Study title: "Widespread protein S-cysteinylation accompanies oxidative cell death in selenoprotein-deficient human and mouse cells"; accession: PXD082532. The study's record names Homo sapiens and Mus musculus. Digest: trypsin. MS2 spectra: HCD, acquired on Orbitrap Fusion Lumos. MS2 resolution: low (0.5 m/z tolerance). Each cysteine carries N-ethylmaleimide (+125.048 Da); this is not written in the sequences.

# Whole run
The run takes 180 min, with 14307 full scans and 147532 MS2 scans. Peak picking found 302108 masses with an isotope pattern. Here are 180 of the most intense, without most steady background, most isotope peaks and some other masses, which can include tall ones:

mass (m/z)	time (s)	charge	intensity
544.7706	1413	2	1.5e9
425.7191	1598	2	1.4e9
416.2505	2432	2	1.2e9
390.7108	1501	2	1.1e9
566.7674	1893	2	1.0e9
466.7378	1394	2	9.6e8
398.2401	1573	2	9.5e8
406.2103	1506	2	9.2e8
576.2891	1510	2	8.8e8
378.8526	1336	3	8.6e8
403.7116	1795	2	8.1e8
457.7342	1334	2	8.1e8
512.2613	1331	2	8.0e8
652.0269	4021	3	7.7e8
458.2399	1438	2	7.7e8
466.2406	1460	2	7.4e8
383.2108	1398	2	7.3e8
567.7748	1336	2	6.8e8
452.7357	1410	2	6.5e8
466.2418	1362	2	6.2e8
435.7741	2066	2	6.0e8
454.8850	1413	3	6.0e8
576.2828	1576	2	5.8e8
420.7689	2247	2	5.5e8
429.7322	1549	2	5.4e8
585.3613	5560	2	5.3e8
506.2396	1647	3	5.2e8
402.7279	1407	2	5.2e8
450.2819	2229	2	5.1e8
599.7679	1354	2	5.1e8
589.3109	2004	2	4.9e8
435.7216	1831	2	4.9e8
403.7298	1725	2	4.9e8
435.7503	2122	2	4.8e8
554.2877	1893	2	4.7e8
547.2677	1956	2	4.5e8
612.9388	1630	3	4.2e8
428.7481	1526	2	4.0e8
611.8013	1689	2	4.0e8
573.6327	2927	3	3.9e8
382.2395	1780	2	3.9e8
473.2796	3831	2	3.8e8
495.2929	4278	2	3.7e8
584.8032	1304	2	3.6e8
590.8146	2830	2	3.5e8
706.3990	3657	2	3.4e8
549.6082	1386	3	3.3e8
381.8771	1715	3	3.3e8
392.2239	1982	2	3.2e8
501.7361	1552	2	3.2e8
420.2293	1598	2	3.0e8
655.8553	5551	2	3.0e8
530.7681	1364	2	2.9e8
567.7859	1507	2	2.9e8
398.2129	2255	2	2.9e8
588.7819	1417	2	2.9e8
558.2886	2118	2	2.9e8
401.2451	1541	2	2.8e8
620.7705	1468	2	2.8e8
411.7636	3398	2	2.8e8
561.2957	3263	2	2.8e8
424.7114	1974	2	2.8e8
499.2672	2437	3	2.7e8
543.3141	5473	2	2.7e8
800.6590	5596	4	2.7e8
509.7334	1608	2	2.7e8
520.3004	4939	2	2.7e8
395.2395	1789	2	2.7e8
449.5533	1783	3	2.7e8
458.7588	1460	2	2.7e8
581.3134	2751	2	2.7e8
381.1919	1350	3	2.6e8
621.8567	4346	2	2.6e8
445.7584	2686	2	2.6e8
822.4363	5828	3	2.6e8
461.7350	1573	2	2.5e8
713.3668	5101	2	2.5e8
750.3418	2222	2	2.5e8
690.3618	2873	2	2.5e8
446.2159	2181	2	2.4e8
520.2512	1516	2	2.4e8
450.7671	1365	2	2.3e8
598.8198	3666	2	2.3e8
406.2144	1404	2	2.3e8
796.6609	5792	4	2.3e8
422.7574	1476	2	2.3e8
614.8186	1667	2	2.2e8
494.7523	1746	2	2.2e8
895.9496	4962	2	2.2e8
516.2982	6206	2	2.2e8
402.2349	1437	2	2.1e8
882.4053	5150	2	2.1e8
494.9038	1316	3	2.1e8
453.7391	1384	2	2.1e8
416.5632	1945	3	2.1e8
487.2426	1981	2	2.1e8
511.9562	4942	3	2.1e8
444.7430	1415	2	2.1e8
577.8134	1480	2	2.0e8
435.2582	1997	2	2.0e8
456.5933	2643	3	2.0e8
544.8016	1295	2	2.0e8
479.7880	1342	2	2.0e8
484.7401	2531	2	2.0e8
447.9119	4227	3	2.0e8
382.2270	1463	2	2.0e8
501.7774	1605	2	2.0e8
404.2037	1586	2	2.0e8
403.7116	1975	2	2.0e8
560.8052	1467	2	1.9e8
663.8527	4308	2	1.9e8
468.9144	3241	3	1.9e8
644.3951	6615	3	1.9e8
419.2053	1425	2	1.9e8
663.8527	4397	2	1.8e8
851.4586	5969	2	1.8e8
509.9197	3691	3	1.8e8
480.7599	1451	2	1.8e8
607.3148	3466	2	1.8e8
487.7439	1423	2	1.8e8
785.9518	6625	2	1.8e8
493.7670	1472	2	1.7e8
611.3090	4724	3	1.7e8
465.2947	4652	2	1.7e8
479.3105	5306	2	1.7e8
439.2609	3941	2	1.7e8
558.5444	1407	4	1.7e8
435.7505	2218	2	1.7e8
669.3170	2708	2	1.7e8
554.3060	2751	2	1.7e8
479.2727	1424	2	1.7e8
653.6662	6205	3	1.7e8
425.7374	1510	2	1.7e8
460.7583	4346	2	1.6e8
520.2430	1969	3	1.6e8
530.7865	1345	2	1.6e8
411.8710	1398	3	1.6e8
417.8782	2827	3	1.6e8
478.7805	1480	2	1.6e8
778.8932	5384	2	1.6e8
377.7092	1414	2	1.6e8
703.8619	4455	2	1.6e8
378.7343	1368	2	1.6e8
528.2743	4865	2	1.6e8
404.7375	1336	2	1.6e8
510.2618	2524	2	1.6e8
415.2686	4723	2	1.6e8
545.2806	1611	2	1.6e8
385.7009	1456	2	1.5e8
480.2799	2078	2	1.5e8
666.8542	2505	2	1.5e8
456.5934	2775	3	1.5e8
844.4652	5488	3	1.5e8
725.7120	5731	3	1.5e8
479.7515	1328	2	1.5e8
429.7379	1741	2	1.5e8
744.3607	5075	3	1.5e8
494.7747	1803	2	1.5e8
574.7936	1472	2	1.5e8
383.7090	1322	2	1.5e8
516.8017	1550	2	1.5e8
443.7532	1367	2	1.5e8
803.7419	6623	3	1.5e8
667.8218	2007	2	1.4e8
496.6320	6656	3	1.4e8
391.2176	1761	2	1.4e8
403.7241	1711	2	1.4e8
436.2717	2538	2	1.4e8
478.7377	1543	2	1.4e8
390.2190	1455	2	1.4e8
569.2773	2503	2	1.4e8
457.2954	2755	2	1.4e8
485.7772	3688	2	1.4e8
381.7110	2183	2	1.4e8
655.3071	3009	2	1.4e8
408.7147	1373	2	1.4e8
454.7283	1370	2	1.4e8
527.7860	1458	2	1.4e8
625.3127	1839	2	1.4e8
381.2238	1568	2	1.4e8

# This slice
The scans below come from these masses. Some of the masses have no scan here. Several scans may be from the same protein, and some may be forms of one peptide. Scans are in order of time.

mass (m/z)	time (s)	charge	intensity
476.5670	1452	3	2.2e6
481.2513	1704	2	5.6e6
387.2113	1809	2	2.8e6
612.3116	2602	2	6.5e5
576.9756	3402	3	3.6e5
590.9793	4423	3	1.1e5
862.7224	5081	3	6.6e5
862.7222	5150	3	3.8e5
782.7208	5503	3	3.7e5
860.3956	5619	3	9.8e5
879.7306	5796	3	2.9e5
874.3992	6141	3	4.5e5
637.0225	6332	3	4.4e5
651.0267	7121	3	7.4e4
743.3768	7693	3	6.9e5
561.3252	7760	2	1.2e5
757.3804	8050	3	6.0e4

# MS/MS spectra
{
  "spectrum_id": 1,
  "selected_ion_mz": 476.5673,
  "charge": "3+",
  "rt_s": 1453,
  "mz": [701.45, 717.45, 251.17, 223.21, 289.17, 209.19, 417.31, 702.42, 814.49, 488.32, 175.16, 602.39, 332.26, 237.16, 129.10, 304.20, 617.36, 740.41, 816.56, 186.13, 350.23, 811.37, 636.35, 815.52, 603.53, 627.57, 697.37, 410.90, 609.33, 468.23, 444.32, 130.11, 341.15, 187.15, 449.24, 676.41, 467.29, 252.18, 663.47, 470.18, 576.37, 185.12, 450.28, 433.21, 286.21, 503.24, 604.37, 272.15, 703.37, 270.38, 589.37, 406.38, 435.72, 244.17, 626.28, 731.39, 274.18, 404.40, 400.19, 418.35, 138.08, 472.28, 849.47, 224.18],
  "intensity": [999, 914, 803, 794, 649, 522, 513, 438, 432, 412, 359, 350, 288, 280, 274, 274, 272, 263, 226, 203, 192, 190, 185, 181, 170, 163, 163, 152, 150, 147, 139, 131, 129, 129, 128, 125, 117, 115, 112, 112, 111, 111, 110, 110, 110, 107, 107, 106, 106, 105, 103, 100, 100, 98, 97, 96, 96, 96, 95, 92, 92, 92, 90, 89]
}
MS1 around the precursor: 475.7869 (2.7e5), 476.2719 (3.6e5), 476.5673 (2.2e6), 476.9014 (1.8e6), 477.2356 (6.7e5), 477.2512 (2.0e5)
Interpreted peaks: 175.16 y_1+; 304.20 y_2+; 417.31 y_3+; 209.19 y_3++; 488.32 y_4+; 617.36 y_5+; 731.39 y_6+; 636.35 y_11++; 244.17 b_2+; 400.19 b_3+; 626.28 b_5+; 697.37 b_6+; 811.37 b_7+; 406.38 b_7++; 286.21 y_2-H2O+; 609.33 b_5-NH3+; 129.10 a_1+; 627.57 b_11++ or y_11-H2O++; 418.35 y_3+ isotope
Likeliest peptide: (+42.01)-NSRPEANEALER 80%
Source protein: Chloride intracellular channel protein 4 (CLIC4, Q9Y696, Homo sapiens), if the peptide is right

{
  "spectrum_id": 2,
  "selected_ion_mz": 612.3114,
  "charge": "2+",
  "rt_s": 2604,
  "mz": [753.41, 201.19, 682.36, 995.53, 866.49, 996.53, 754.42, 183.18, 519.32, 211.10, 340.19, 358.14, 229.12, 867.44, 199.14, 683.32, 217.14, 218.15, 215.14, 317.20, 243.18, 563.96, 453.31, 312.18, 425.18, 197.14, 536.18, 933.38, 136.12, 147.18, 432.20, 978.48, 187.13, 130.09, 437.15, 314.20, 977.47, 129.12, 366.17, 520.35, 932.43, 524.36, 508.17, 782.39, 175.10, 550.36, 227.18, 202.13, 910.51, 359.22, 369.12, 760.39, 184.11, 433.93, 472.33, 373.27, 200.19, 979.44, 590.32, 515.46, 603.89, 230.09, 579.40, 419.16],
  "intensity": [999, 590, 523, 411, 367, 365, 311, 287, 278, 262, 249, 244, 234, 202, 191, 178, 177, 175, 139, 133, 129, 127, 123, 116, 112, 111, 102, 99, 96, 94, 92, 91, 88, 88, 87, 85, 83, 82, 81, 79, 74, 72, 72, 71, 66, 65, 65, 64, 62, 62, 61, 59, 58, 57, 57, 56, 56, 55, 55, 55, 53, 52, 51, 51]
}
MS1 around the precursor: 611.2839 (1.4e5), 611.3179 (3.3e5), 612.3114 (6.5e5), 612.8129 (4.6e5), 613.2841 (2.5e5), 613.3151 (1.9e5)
Interpreted peaks: 147.18 y_1+; 218.15 y_2+; 317.20 y_3+; 432.20 y_4+; 519.32 y_5+; 682.36 y_6+; 753.41 y_7+; 866.49 y_8+; 433.93 y_8++; 995.53 y_9+; 229.12 b_2+; 358.14 b_3+; 129.12 y_1-H2O+; 130.09 y_1-NH3+; 977.47 y_9-H2O+; 211.10 b_2-H2O+; 340.19 b_3-H2O+; 453.31 b_4-H2O+; 524.36 b_5-H2O+; 201.19 a_2+; 978.48 y_9-NH3+ or a_9+; 136.12 Y immonium; 359.22 b_3+ isotope; 520.35 y_5+ isotope; 683.32 y_6+ isotope; 754.42 y_7+ isotope; 867.44 y_8+ isotope
Likeliest peptide: EVEIAYSDVAK 99%
Source protein: Chloride intracellular channel protein 4 (CLIC4, Q9Y696, Homo sapiens)

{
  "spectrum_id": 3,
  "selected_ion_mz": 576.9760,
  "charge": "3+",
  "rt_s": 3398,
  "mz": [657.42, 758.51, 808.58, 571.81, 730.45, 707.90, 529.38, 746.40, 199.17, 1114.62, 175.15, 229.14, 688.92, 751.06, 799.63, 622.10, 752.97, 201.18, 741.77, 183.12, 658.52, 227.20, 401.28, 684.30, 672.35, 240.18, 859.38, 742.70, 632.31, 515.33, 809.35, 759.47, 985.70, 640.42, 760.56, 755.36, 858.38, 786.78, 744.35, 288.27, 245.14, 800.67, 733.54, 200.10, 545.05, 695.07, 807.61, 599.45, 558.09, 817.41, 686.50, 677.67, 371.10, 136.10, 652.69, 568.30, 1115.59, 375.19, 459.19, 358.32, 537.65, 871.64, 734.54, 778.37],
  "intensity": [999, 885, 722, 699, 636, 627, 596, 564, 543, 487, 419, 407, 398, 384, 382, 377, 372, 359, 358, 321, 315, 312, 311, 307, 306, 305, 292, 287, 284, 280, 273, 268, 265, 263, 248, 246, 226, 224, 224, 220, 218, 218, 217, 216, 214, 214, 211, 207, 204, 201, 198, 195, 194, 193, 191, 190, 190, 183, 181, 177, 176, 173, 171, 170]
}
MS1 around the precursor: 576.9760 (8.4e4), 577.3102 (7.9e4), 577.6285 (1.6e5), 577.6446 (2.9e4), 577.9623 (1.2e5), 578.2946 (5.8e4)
Interpreted peaks: 175.15 y_1+; 288.27 y_2+; 401.28 y_3+; 529.38 y_4+; 657.42 y_5+; 758.51 y_6+; 871.64 y_7+; 985.70 y_8+; 1114.62 y_9+; 558.09 y_9++; 622.10 y_10++; 686.50 y_11++; 751.06 y_12++; 808.58 y_13++; 229.14 b_2+; 358.32 b_3+; 744.35 b_6+; 858.38 b_7+; 778.37 b_13++; 640.42 y_5-NH3+; 201.18 a_2+; 459.19 a_4+; 658.52 y_5+ isotope; 759.47 y_6+ isotope; 1115.59 y_9+ isotope
Likeliest peptide: LDEEKENLTQQLLR 99%
Source protein: Pleckstrin homology-like domain family B member 2 (PHLDB2, Q86SQ0, Homo sapiens)

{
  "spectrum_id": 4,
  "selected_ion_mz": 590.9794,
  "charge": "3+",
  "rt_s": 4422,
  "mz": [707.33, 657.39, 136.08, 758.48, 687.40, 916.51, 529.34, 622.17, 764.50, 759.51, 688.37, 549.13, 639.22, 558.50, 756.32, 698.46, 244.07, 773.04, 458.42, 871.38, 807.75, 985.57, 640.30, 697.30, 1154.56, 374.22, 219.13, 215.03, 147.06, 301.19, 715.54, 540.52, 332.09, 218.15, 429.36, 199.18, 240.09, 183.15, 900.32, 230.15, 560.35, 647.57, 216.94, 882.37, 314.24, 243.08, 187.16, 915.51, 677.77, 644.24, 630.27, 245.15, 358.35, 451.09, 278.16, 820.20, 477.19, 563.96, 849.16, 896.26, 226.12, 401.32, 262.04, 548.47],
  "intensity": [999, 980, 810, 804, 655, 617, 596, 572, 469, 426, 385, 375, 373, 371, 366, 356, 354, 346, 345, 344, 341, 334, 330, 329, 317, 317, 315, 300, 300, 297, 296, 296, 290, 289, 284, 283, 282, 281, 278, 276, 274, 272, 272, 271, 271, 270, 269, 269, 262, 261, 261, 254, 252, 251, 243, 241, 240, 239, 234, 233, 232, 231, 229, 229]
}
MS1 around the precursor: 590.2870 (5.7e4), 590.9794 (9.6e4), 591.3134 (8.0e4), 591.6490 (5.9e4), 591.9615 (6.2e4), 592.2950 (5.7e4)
Interpreted peaks: no assignments
Likeliest peptide: unidentified

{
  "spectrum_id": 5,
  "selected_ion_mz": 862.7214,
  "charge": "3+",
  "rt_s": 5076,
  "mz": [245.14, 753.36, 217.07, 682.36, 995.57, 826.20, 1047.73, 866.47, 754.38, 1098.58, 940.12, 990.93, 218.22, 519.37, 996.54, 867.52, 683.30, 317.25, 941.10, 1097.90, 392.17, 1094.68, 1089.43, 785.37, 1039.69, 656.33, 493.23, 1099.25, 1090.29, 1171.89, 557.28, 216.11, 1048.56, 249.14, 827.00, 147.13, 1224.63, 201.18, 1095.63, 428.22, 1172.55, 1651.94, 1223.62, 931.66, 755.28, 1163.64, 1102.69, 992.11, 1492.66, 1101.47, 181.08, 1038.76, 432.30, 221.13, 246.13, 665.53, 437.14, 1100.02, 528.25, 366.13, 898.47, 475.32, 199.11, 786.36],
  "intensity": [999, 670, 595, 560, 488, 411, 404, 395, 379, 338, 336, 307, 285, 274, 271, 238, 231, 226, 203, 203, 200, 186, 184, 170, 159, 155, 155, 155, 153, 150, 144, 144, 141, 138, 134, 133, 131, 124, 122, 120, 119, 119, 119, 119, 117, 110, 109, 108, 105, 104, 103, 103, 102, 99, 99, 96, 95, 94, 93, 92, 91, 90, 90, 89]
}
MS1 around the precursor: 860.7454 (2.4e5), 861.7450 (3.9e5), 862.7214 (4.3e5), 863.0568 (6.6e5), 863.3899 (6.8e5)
Against scan 2, the neutral mass is about 1362.53 Da heavier. The peaks in common include that scan's y_2+, y_3+, y_4+, y_5+, y_6+, y_7+, y_8+ and y_9+.
Interpreted peaks: 147.13 y_1+; 218.22 y_2+; 317.25 y_3+; 432.30 y_4+; 519.37 y_5+; 682.36 y_6+; 753.36 y_7+; 866.47 y_8+; 995.57 y_9+; 1094.68 y_10+; 1223.62 y_11+; 826.20 y_15++; 940.12 y_16++; 990.93 y_17++; 1047.73 y_18++; 1097.90 y_19++; 1171.89 y_20++; 245.14 b_2+; 392.17 b_3+; 493.23 b_4+; 1492.66 b_12+; 201.18 y_2-NH3+; 1038.76 y_18-H2O++; 475.32 b_4-H2O+; 217.07 a_2+; 683.30 y_6+ isotope; 754.38 y_7+ isotope; 867.52 y_8+ isotope; 996.54 y_9+ isotope; 1095.63 y_10+ isotope
Likeliest peptide: DEFTNTCPSDKEVEIAYSDVAK 99%
Source protein: Chloride intracellular channel protein 4 (CLIC4, Q9Y696, Homo sapiens)

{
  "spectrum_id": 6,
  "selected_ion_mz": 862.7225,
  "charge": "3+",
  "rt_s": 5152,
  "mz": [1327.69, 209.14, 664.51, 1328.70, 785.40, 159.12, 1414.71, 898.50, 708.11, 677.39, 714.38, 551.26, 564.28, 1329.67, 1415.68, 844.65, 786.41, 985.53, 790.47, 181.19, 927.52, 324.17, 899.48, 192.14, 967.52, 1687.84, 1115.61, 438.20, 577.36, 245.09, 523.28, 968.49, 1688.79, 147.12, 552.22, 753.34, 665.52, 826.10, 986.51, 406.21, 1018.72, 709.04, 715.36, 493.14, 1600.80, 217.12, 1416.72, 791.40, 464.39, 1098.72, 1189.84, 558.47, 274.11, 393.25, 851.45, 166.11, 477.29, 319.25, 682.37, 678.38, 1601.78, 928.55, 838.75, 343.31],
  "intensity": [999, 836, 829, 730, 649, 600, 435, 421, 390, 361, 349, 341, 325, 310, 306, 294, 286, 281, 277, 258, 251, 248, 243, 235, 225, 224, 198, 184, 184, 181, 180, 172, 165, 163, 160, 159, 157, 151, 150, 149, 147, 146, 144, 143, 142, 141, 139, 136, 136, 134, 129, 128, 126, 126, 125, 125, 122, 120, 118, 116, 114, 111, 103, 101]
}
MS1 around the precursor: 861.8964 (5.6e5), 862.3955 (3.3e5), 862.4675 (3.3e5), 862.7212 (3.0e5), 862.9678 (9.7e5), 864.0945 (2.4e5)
Same precursor as scan 5. Recurring here: that scan's b_2+, b_4+, y_1+, y_6+, y_7+ and y_15++.
Interpreted peaks: 147.12 y_1+; 159.12 y_3++; 682.37 y_6+; 753.34 y_7+; 826.10 y_15++; 551.26 y_15+++; 245.09 b_2+; 493.14 b_4+; 708.11 b_6+; 217.12 a_2+; 709.04 b_6+ isotope
Likeliest peptide: DEFTNTCPSDKEVEIAYSDVAK 90%
Source protein: Chloride intracellular channel protein 4 (CLIC4, Q9Y696, Homo sapiens)

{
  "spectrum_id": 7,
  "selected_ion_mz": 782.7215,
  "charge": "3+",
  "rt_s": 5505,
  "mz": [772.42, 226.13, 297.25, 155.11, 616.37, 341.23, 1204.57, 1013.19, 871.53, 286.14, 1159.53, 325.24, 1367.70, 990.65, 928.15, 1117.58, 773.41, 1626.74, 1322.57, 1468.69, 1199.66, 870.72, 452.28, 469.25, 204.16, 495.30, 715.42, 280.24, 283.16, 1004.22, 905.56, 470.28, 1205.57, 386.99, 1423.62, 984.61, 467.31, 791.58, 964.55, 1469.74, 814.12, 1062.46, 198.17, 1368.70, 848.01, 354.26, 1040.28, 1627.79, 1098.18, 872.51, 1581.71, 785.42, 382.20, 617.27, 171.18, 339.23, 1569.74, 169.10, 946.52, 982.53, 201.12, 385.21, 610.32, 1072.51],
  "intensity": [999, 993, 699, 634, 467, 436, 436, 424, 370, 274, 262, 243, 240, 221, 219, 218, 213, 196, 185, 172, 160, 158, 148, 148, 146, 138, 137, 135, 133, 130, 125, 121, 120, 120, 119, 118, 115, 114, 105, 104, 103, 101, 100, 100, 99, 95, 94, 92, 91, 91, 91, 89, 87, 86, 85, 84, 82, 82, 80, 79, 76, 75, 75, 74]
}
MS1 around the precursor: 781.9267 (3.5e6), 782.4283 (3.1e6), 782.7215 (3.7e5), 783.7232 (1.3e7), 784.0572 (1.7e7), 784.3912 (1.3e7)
Interpreted peaks: 204.16 y_2+; 341.23 y_3+; 171.18 y_3++; 469.25 y_4+; 616.37 y_5+; 715.42 y_6+; 772.42 y_7+; 386.99 y_7++; 871.53 y_8+; 1004.22 y_18++; 155.11 b_2+; 226.13 b_3+; 339.23 b_4+; 1159.53 b_12+; 452.28 y_4-NH3+; 198.17 a_3+; 617.27 y_5+ isotope; 773.41 y_7+ isotope; 872.51 y_8+ isotope
Likeliest peptide: GPAIGIDLGTTYSCVGVFQHGK as its M+1 isotope 90%
Source protein: Heat shock-related 70 kDa protein 2 (HSPA2, P54652, Homo sapiens)

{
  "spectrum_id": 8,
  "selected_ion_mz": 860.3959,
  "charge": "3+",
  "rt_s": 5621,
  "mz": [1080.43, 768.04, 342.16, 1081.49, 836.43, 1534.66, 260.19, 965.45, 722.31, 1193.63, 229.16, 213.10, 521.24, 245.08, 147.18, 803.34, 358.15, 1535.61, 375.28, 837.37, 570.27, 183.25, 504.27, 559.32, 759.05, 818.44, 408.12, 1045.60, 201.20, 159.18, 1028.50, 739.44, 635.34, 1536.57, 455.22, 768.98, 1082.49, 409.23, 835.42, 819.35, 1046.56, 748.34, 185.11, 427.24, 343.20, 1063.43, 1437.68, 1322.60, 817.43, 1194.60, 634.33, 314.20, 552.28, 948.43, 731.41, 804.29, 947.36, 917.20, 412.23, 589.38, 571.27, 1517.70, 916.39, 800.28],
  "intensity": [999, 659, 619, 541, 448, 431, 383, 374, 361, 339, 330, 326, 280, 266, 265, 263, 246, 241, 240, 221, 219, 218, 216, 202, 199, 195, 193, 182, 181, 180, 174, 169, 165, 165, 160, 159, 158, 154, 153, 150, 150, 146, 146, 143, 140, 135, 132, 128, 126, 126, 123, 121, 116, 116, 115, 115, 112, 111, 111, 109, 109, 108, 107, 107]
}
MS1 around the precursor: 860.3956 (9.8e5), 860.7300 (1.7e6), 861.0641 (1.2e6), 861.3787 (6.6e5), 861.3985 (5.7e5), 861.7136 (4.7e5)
Interpreted peaks: 147.18 y_1+; 260.19 y_2+; 375.28 y_3+; 504.27 y_4+; 635.34 y_5+; 722.31 y_6+; 836.43 y_7+; 965.45 y_8+; 1080.43 y_9+; 1193.63 y_10+; 1322.60 y_11+; 1437.68 y_12+; 1534.66 y_13+; 768.04 y_13++; 916.39 y_16++; 229.16 b_2+; 358.15 b_3+; 521.24 b_4+; 634.33 b_5+; 748.34 b_6+; 835.42 b_7+; 1045.60 b_9+; 947.36 y_8-H2O+; 948.43 y_8-NH3+; 1063.43 y_9-NH3+; 759.05 y_13-H2O++; 731.41 b_6-NH3+; 817.43 b_7-H2O+; 1028.50 b_9-NH3+; 201.20 a_2+; 818.44 b_7-NH3+ or y_7-H2O+; 837.37 y_7+ isotope; 1046.56 b_9+ isotope; 1081.49 y_9+ isotope; 1194.60 y_10+ isotope; 1535.61 y_13+ isotope
Likeliest peptide: LDEYLNSPLPDEIDENSMEDIK 99%
Source protein: Chloride intracellular channel protein 4 (CLIC4, Q9Y696, Homo sapiens)

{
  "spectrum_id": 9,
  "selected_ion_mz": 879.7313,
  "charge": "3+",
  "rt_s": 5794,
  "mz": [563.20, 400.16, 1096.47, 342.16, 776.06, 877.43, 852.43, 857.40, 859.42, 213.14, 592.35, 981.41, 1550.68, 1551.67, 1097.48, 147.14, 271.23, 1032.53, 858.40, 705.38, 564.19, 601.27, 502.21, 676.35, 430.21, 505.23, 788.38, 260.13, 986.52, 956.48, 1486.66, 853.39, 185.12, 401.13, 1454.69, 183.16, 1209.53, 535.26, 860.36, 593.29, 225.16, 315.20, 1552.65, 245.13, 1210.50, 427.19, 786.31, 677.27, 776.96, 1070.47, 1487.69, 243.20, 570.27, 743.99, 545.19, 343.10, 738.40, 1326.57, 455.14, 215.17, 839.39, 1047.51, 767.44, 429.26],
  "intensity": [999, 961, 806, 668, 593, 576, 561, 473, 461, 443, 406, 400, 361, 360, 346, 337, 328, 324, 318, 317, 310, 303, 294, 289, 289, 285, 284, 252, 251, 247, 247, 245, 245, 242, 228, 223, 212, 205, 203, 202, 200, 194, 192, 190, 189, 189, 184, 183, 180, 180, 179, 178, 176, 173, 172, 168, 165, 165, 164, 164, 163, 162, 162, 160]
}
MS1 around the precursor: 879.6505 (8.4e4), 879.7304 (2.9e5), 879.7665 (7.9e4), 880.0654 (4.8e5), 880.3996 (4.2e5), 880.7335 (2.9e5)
Interpreted peaks: 147.14 y_1+; 260.13 y_2+; 738.40 y_6+; 852.43 y_7+; 981.41 y_8+; 1096.47 y_9+; 1209.53 y_10+; 1550.68 y_13+; 776.06 y_13++; 271.23 b_2+; 400.16 b_3+; 563.20 b_4+; 676.35 b_5+; 877.43 b_7+; 545.19 b_4-H2O+; 859.42 b_7-H2O+; 956.48 b_8-H2O+; 1070.47 b_9-NH3+; 535.26 a_4+; 243.20 a_2+ or y_2-NH3+; 401.13 b_3+ isotope; 564.19 b_4+ isotope; 853.39 y_7+ isotope; 1097.48 y_9+ isotope; 1210.50 y_10+ isotope; 1551.67 y_13+ isotope
Likeliest peptide: (+42.01)-LDEYLNSPLPDEIDENSM(+15.99)EDIK 85%
Source protein: Chloride intracellular channel protein 4 (CLIC4, Q9Y696, Homo sapiens)

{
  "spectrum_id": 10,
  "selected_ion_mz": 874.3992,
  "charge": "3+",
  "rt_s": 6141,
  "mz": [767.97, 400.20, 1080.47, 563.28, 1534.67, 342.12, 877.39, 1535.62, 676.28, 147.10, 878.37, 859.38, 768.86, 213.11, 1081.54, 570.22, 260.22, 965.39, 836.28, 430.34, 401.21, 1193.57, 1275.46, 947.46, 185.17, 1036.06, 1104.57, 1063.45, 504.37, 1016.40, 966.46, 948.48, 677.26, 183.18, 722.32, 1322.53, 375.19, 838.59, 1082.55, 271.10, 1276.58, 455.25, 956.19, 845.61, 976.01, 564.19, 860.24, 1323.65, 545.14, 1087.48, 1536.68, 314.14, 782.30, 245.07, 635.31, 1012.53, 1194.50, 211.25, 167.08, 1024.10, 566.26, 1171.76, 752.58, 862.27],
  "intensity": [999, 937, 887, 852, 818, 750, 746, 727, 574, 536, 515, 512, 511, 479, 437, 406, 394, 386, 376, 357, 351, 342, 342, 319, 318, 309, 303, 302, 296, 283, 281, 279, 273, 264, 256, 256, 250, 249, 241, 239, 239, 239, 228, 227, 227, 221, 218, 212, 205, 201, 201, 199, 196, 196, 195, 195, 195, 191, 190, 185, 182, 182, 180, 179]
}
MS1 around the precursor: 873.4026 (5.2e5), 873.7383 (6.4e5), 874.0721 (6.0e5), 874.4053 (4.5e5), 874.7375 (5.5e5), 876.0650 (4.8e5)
Compared with scan 9, the neutral mass is about 16.00 Da lighter. Recurring here: that scan's b_2+, b_3+, b_4+, b_5+, b_7+, y_1+ and y_2+. Shifted by that mass: that scan's y_6+ to 722.32, y_7+ to 836.28, y_8+ to 965.39, y_9+ to 1080.47, y_10+ to 1193.57.
Interpreted peaks: 147.10 y_1+; 260.22 y_2+; 375.19 y_3+; 504.37 y_4+; 635.31 y_5+; 722.32 y_6+; 836.28 y_7+; 965.39 y_8+; 1080.47 y_9+; 1193.57 y_10+; 1322.53 y_11+; 1534.67 y_13+; 767.97 y_13++; 271.10 b_2+; 400.20 b_3+; 563.28 b_4+; 676.28 b_5+; 877.39 b_7+; 1087.48 b_9+; 947.46 y_8-H2O+; 1063.45 y_9-NH3+; 545.14 b_4-H2O+; 859.38 b_7-H2O+; 401.21 b_3+ isotope; 564.19 b_4+ isotope; 677.26 b_5+ isotope; 860.24 b_7-H2O+ isotope; 878.37 b_7+ isotope; 966.46 y_8+ isotope; 1081.54 y_9+ isotope; 1194.50 y_10+ isotope; 1323.65 y_11+ isotope; 1535.62 y_13+ isotope
Likeliest peptide: (+42.01)-LDEYLNSPLPDEIDENSMEDIK 80%
Source protein: Chloride intracellular channel protein 4 (CLIC4, Q9Y696, Homo sapiens), if the peptide is right

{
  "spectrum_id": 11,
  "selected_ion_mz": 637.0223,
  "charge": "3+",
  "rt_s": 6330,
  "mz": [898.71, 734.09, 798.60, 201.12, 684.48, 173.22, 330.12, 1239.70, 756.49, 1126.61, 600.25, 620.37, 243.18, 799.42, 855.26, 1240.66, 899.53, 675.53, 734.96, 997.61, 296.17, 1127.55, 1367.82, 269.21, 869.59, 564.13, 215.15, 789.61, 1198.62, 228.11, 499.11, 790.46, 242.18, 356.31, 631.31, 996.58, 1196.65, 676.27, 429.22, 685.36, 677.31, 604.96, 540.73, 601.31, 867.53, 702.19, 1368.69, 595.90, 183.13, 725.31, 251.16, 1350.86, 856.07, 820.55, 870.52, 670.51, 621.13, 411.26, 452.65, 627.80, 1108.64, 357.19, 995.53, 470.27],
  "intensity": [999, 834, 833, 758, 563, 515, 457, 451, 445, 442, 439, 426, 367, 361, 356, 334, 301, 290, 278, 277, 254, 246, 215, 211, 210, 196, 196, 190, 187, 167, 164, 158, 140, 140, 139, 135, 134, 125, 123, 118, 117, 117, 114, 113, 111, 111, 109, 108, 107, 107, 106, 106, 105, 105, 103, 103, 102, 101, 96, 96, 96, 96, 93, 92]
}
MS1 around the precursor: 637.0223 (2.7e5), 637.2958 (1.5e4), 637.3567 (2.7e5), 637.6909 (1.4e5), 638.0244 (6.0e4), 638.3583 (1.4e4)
Interpreted peaks: 269.21 y_2+; 356.31 y_3+; 600.25 y_5+; 756.49 y_6+; 869.59 y_7+; 997.61 y_8+; 1126.61 y_9+; 564.13 y_9++; 1239.70 y_10+; 620.37 y_10++; 1367.82 y_11+; 684.48 y_11++; 734.09 y_12++; 798.60 y_13++; 855.26 y_14++; 898.71 y_15++; 201.12 b_2+; 670.51 b_6+; 251.16 y_2-H2O+; 1108.64 y_9-H2O+; 675.53 y_11-H2O++; 789.61 y_13-H2O++; 183.13 b_2-H2O+; 296.17 b_3-H2O+; 173.22 a_2+; 631.31 precursor-H2O+++; 601.31 y_5+ isotope; 870.52 y_7+ isotope; 1127.55 y_9+ isotope; 1240.66 y_10+ isotope; 1368.69 y_11+ isotope
Likeliest peptide: ISLEVQLEQLRPFSHL 99%
Source protein: RalBP1-associated Eps domain-containing protein 1 (REPS1, Q96D71, Homo sapiens)

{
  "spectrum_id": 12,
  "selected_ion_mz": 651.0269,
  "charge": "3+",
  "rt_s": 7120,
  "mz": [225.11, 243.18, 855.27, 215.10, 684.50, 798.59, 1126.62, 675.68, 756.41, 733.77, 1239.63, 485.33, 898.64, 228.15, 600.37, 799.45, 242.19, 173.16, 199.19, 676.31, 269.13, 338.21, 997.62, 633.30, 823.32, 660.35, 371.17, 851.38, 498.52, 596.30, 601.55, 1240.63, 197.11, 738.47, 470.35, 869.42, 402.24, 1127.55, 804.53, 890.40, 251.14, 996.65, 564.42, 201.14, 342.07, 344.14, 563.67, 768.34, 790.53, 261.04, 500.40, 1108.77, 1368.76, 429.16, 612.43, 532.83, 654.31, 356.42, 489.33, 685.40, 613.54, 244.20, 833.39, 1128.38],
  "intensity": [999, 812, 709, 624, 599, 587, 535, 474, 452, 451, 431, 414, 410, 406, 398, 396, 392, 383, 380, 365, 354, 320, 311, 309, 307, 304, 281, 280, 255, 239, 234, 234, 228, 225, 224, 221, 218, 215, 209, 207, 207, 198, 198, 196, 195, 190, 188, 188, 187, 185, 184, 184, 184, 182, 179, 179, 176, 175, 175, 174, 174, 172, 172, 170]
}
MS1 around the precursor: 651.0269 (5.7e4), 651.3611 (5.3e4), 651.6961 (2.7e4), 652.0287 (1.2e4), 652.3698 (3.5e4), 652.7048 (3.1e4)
Against scan 11, this peptide measures about 42.01 Da heavier. Shared peaks include that scan's y_7+, y_8+, y_9+, y_10+, y_11++, y_12++, y_14++ and y_15++. Moved by the same mass: scan 11's b_2+ to 243.18.
Interpreted peaks: 269.13 y_2+; 600.37 y_5+; 756.41 y_6+; 869.42 y_7+; 997.62 y_8+; 1126.62 y_9+; 1239.63 y_10+; 684.50 y_11++; 733.77 y_12++; 855.27 y_14++; 898.64 y_15++; 243.18 b_2+; 485.33 b_4+; 676.31 b_11++; 251.14 y_2-H2O+; 738.47 y_6-H2O+; 225.11 b_2-H2O+; 215.10 a_2+; 338.21 b_3-H2O+ or y_3-H2O+; 532.83 b_9-H2O++ or y_13+++; 798.59 y_13++ or b_13++; 1127.55 y_9+ isotope; 1240.63 y_10+ isotope
Likeliest peptide: (+42.01)-ISLEVQLEQLRPFSHL 85%
Source protein: RalBP1-associated Eps domain-containing protein 1 (REPS1, Q96D71, Homo sapiens)

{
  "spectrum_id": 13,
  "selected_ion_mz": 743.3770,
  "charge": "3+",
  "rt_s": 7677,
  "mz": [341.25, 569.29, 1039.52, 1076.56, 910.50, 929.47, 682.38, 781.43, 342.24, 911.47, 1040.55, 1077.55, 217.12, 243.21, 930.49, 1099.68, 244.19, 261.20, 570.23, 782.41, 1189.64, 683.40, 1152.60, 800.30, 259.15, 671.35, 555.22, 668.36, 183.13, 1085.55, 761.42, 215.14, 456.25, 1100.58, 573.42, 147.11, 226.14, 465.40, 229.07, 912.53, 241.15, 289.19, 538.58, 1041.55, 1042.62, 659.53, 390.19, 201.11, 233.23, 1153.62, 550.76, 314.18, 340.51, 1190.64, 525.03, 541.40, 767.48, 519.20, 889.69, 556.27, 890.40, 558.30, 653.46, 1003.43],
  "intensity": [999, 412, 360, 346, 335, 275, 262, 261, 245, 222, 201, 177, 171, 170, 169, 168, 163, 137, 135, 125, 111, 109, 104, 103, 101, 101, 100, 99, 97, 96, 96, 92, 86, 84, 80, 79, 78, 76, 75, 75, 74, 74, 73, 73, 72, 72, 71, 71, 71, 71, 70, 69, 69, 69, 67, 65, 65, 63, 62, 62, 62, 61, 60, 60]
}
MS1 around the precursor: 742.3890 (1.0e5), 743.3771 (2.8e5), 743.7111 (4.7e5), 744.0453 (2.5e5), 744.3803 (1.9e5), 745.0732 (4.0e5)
Interpreted peaks: 147.11 y_1+; 244.19 y_2+; 341.25 y_3+; 569.29 y_4+; 682.38 y_5+; 781.43 y_6+; 910.50 y_7+; 1039.52 y_8+; 1152.60 y_9+; 217.12 b_2+; 558.30 b_5+; 671.35 b_6+; 800.30 b_7+; 929.47 b_8+; 465.40 b_8++; 1076.56 b_9+; 1189.64 b_10+; 226.14 y_2-H2O+; 653.46 b_6-H2O+; 570.23 y_4+ isotope; 683.40 y_5+ isotope; 930.49 b_8+ isotope; 1040.55 y_8+ isotope; 1077.55 b_9+ isotope; 1153.62 y_9+ isotope; 1190.64 b_10+ isotope
Likeliest peptide: TDVNKIEEFLEEVLCPPK 99%
Source protein: Chloride intracellular channel protein 4 (CLIC4, Q9Y696, Homo sapiens)

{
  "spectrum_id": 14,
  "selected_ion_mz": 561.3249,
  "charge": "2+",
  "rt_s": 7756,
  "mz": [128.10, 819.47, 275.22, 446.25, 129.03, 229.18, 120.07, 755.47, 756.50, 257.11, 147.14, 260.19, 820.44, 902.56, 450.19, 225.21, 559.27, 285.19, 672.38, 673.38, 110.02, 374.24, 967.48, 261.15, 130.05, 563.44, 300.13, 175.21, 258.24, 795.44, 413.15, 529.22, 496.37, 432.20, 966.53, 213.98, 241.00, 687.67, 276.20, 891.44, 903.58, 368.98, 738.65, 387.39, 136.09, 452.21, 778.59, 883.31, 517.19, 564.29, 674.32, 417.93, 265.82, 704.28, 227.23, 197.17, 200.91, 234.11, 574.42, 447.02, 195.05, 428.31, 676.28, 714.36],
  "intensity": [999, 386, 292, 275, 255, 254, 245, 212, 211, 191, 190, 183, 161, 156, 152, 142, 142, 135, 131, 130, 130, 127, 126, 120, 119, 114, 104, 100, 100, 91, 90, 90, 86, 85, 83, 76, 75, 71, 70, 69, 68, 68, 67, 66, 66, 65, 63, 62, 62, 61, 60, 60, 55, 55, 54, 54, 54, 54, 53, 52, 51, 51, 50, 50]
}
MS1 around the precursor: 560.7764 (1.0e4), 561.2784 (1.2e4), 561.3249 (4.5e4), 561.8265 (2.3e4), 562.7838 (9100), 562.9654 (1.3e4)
Interpreted peaks: 147.14 y_1+; 260.19 y_2+; 446.25 y_3+; 559.27 y_4+; 672.38 y_5+; 819.47 y_6+; 966.53 y_7+; 450.19 b_3+; 676.28 b_5+; 428.31 y_3-H2O+; 285.19 b_2-H2O+; 432.20 b_3-H2O+; 128.10 a_1+; 275.22 a_2+; 120.07 F immonium; 820.44 y_6+ isotope
Likeliest peptide: (+42.01)-LFM(+15.99)ILWLK 85%
Source protein: Chloride intracellular channel protein 4 (CLIC4, Q9Y696, Homo sapiens) (or a close relative)

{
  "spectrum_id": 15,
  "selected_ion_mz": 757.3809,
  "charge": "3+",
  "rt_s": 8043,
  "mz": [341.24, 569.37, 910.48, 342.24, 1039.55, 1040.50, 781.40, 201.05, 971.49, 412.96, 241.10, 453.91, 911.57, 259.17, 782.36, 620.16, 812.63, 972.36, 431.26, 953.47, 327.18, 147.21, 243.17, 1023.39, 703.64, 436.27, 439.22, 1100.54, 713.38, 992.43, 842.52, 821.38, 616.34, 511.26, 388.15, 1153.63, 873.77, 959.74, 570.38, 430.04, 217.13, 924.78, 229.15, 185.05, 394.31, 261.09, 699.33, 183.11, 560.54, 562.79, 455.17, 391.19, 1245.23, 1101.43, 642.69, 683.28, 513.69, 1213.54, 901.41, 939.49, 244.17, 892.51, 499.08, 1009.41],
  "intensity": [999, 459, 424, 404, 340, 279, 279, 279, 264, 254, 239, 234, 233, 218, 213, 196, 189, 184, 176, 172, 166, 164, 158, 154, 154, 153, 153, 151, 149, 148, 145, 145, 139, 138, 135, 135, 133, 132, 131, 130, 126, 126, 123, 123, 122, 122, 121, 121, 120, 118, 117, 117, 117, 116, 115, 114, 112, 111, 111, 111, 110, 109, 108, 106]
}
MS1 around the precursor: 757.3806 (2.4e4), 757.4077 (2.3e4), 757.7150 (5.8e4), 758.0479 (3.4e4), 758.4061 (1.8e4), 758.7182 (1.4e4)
Compared with scan 13, this peptide measures about 42.01 Da heavier. The peaks in common include that scan's y_1+, y_2+, y_3+, y_4+, y_6+, y_7+ and y_8+. Shifted by that mass: that scan's b_2+ to 259.17, b_6+ to 713.38, b_8+ to 971.49.
Interpreted peaks: 147.21 y_1+; 244.17 y_2+; 341.24 y_3+; 569.37 y_4+; 781.40 y_6+; 910.48 y_7+; 1039.55 y_8+; 259.17 b_2+; 713.38 b_6+; 971.49 b_8+; 616.34 b_10++; 892.51 y_7-H2O+; 241.10 b_2-H2O+; 455.17 b_4-NH3+; 953.47 b_8-H2O+; 1100.54 b_9-H2O+; 842.52 b_7+ or b_14-H2O++; 570.38 y_4+ isotope; 911.57 y_7+ isotope; 972.36 b_8+ isotope; 1040.50 y_8+ isotope; 1101.43 b_9-H2O+ isotope
Likeliest peptide: (+42.01)-TDVNKIEEFLEEVLCPPK 90%
Source protein: Chloride intracellular channel protein 4 (CLIC4, Q9Y696, Homo sapiens)

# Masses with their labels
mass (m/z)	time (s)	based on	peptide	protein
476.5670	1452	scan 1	(+42.01)-NSRPEANEALER (uncertain)	CLIC4, if the peptide is right
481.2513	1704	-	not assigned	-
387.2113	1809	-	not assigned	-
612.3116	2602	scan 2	EVEIAYSDVAK	CLIC4
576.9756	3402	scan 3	LDEEKENLTQQLLR	PHLDB2
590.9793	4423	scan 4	not assigned	-
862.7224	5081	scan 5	DEFTNTCPSDKEVEIAYSDVAK	CLIC4
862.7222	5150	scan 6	DEFTNTCPSDKEVEIAYSDVAK	CLIC4
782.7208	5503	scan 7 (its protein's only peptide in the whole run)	GPAIGIDLGTTYSCVGVFQHGK as its M+1 isotope	HSPA2 (rests on one peptide)
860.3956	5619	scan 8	LDEYLNSPLPDEIDENSMEDIK	CLIC4
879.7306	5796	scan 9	(+42.01)-LDEYLNSPLPDEIDENSM(+15.99)EDIK	CLIC4
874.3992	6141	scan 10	(+42.01)-LDEYLNSPLPDEIDENSMEDIK (uncertain)	CLIC4, if the peptide is right
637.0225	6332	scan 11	ISLEVQLEQLRPFSHL	REPS1
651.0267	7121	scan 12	(+42.01)-ISLEVQLEQLRPFSHL	REPS1
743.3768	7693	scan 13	TDVNKIEEFLEEVLCPPK	CLIC4
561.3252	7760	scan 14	(+42.01)-LFM(+15.99)ILWLK	CLIC4 (or a close relative)
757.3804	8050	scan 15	(+42.01)-TDVNKIEEFLEEVLCPPK	CLIC4

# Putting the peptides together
- Scans 2, 5, 6, 8, 9, 13, 14 and 15: 5 peptides of Chloride intracellular channel protein 4 (CLIC4, Q9Y696, Homo sapiens). These scans cover residues 41-48, 86-103, 151-172 and 228-249 of its 253 residues. 1 of the peptides could also come from a close relative. Scans 1 and 10 may belong here too.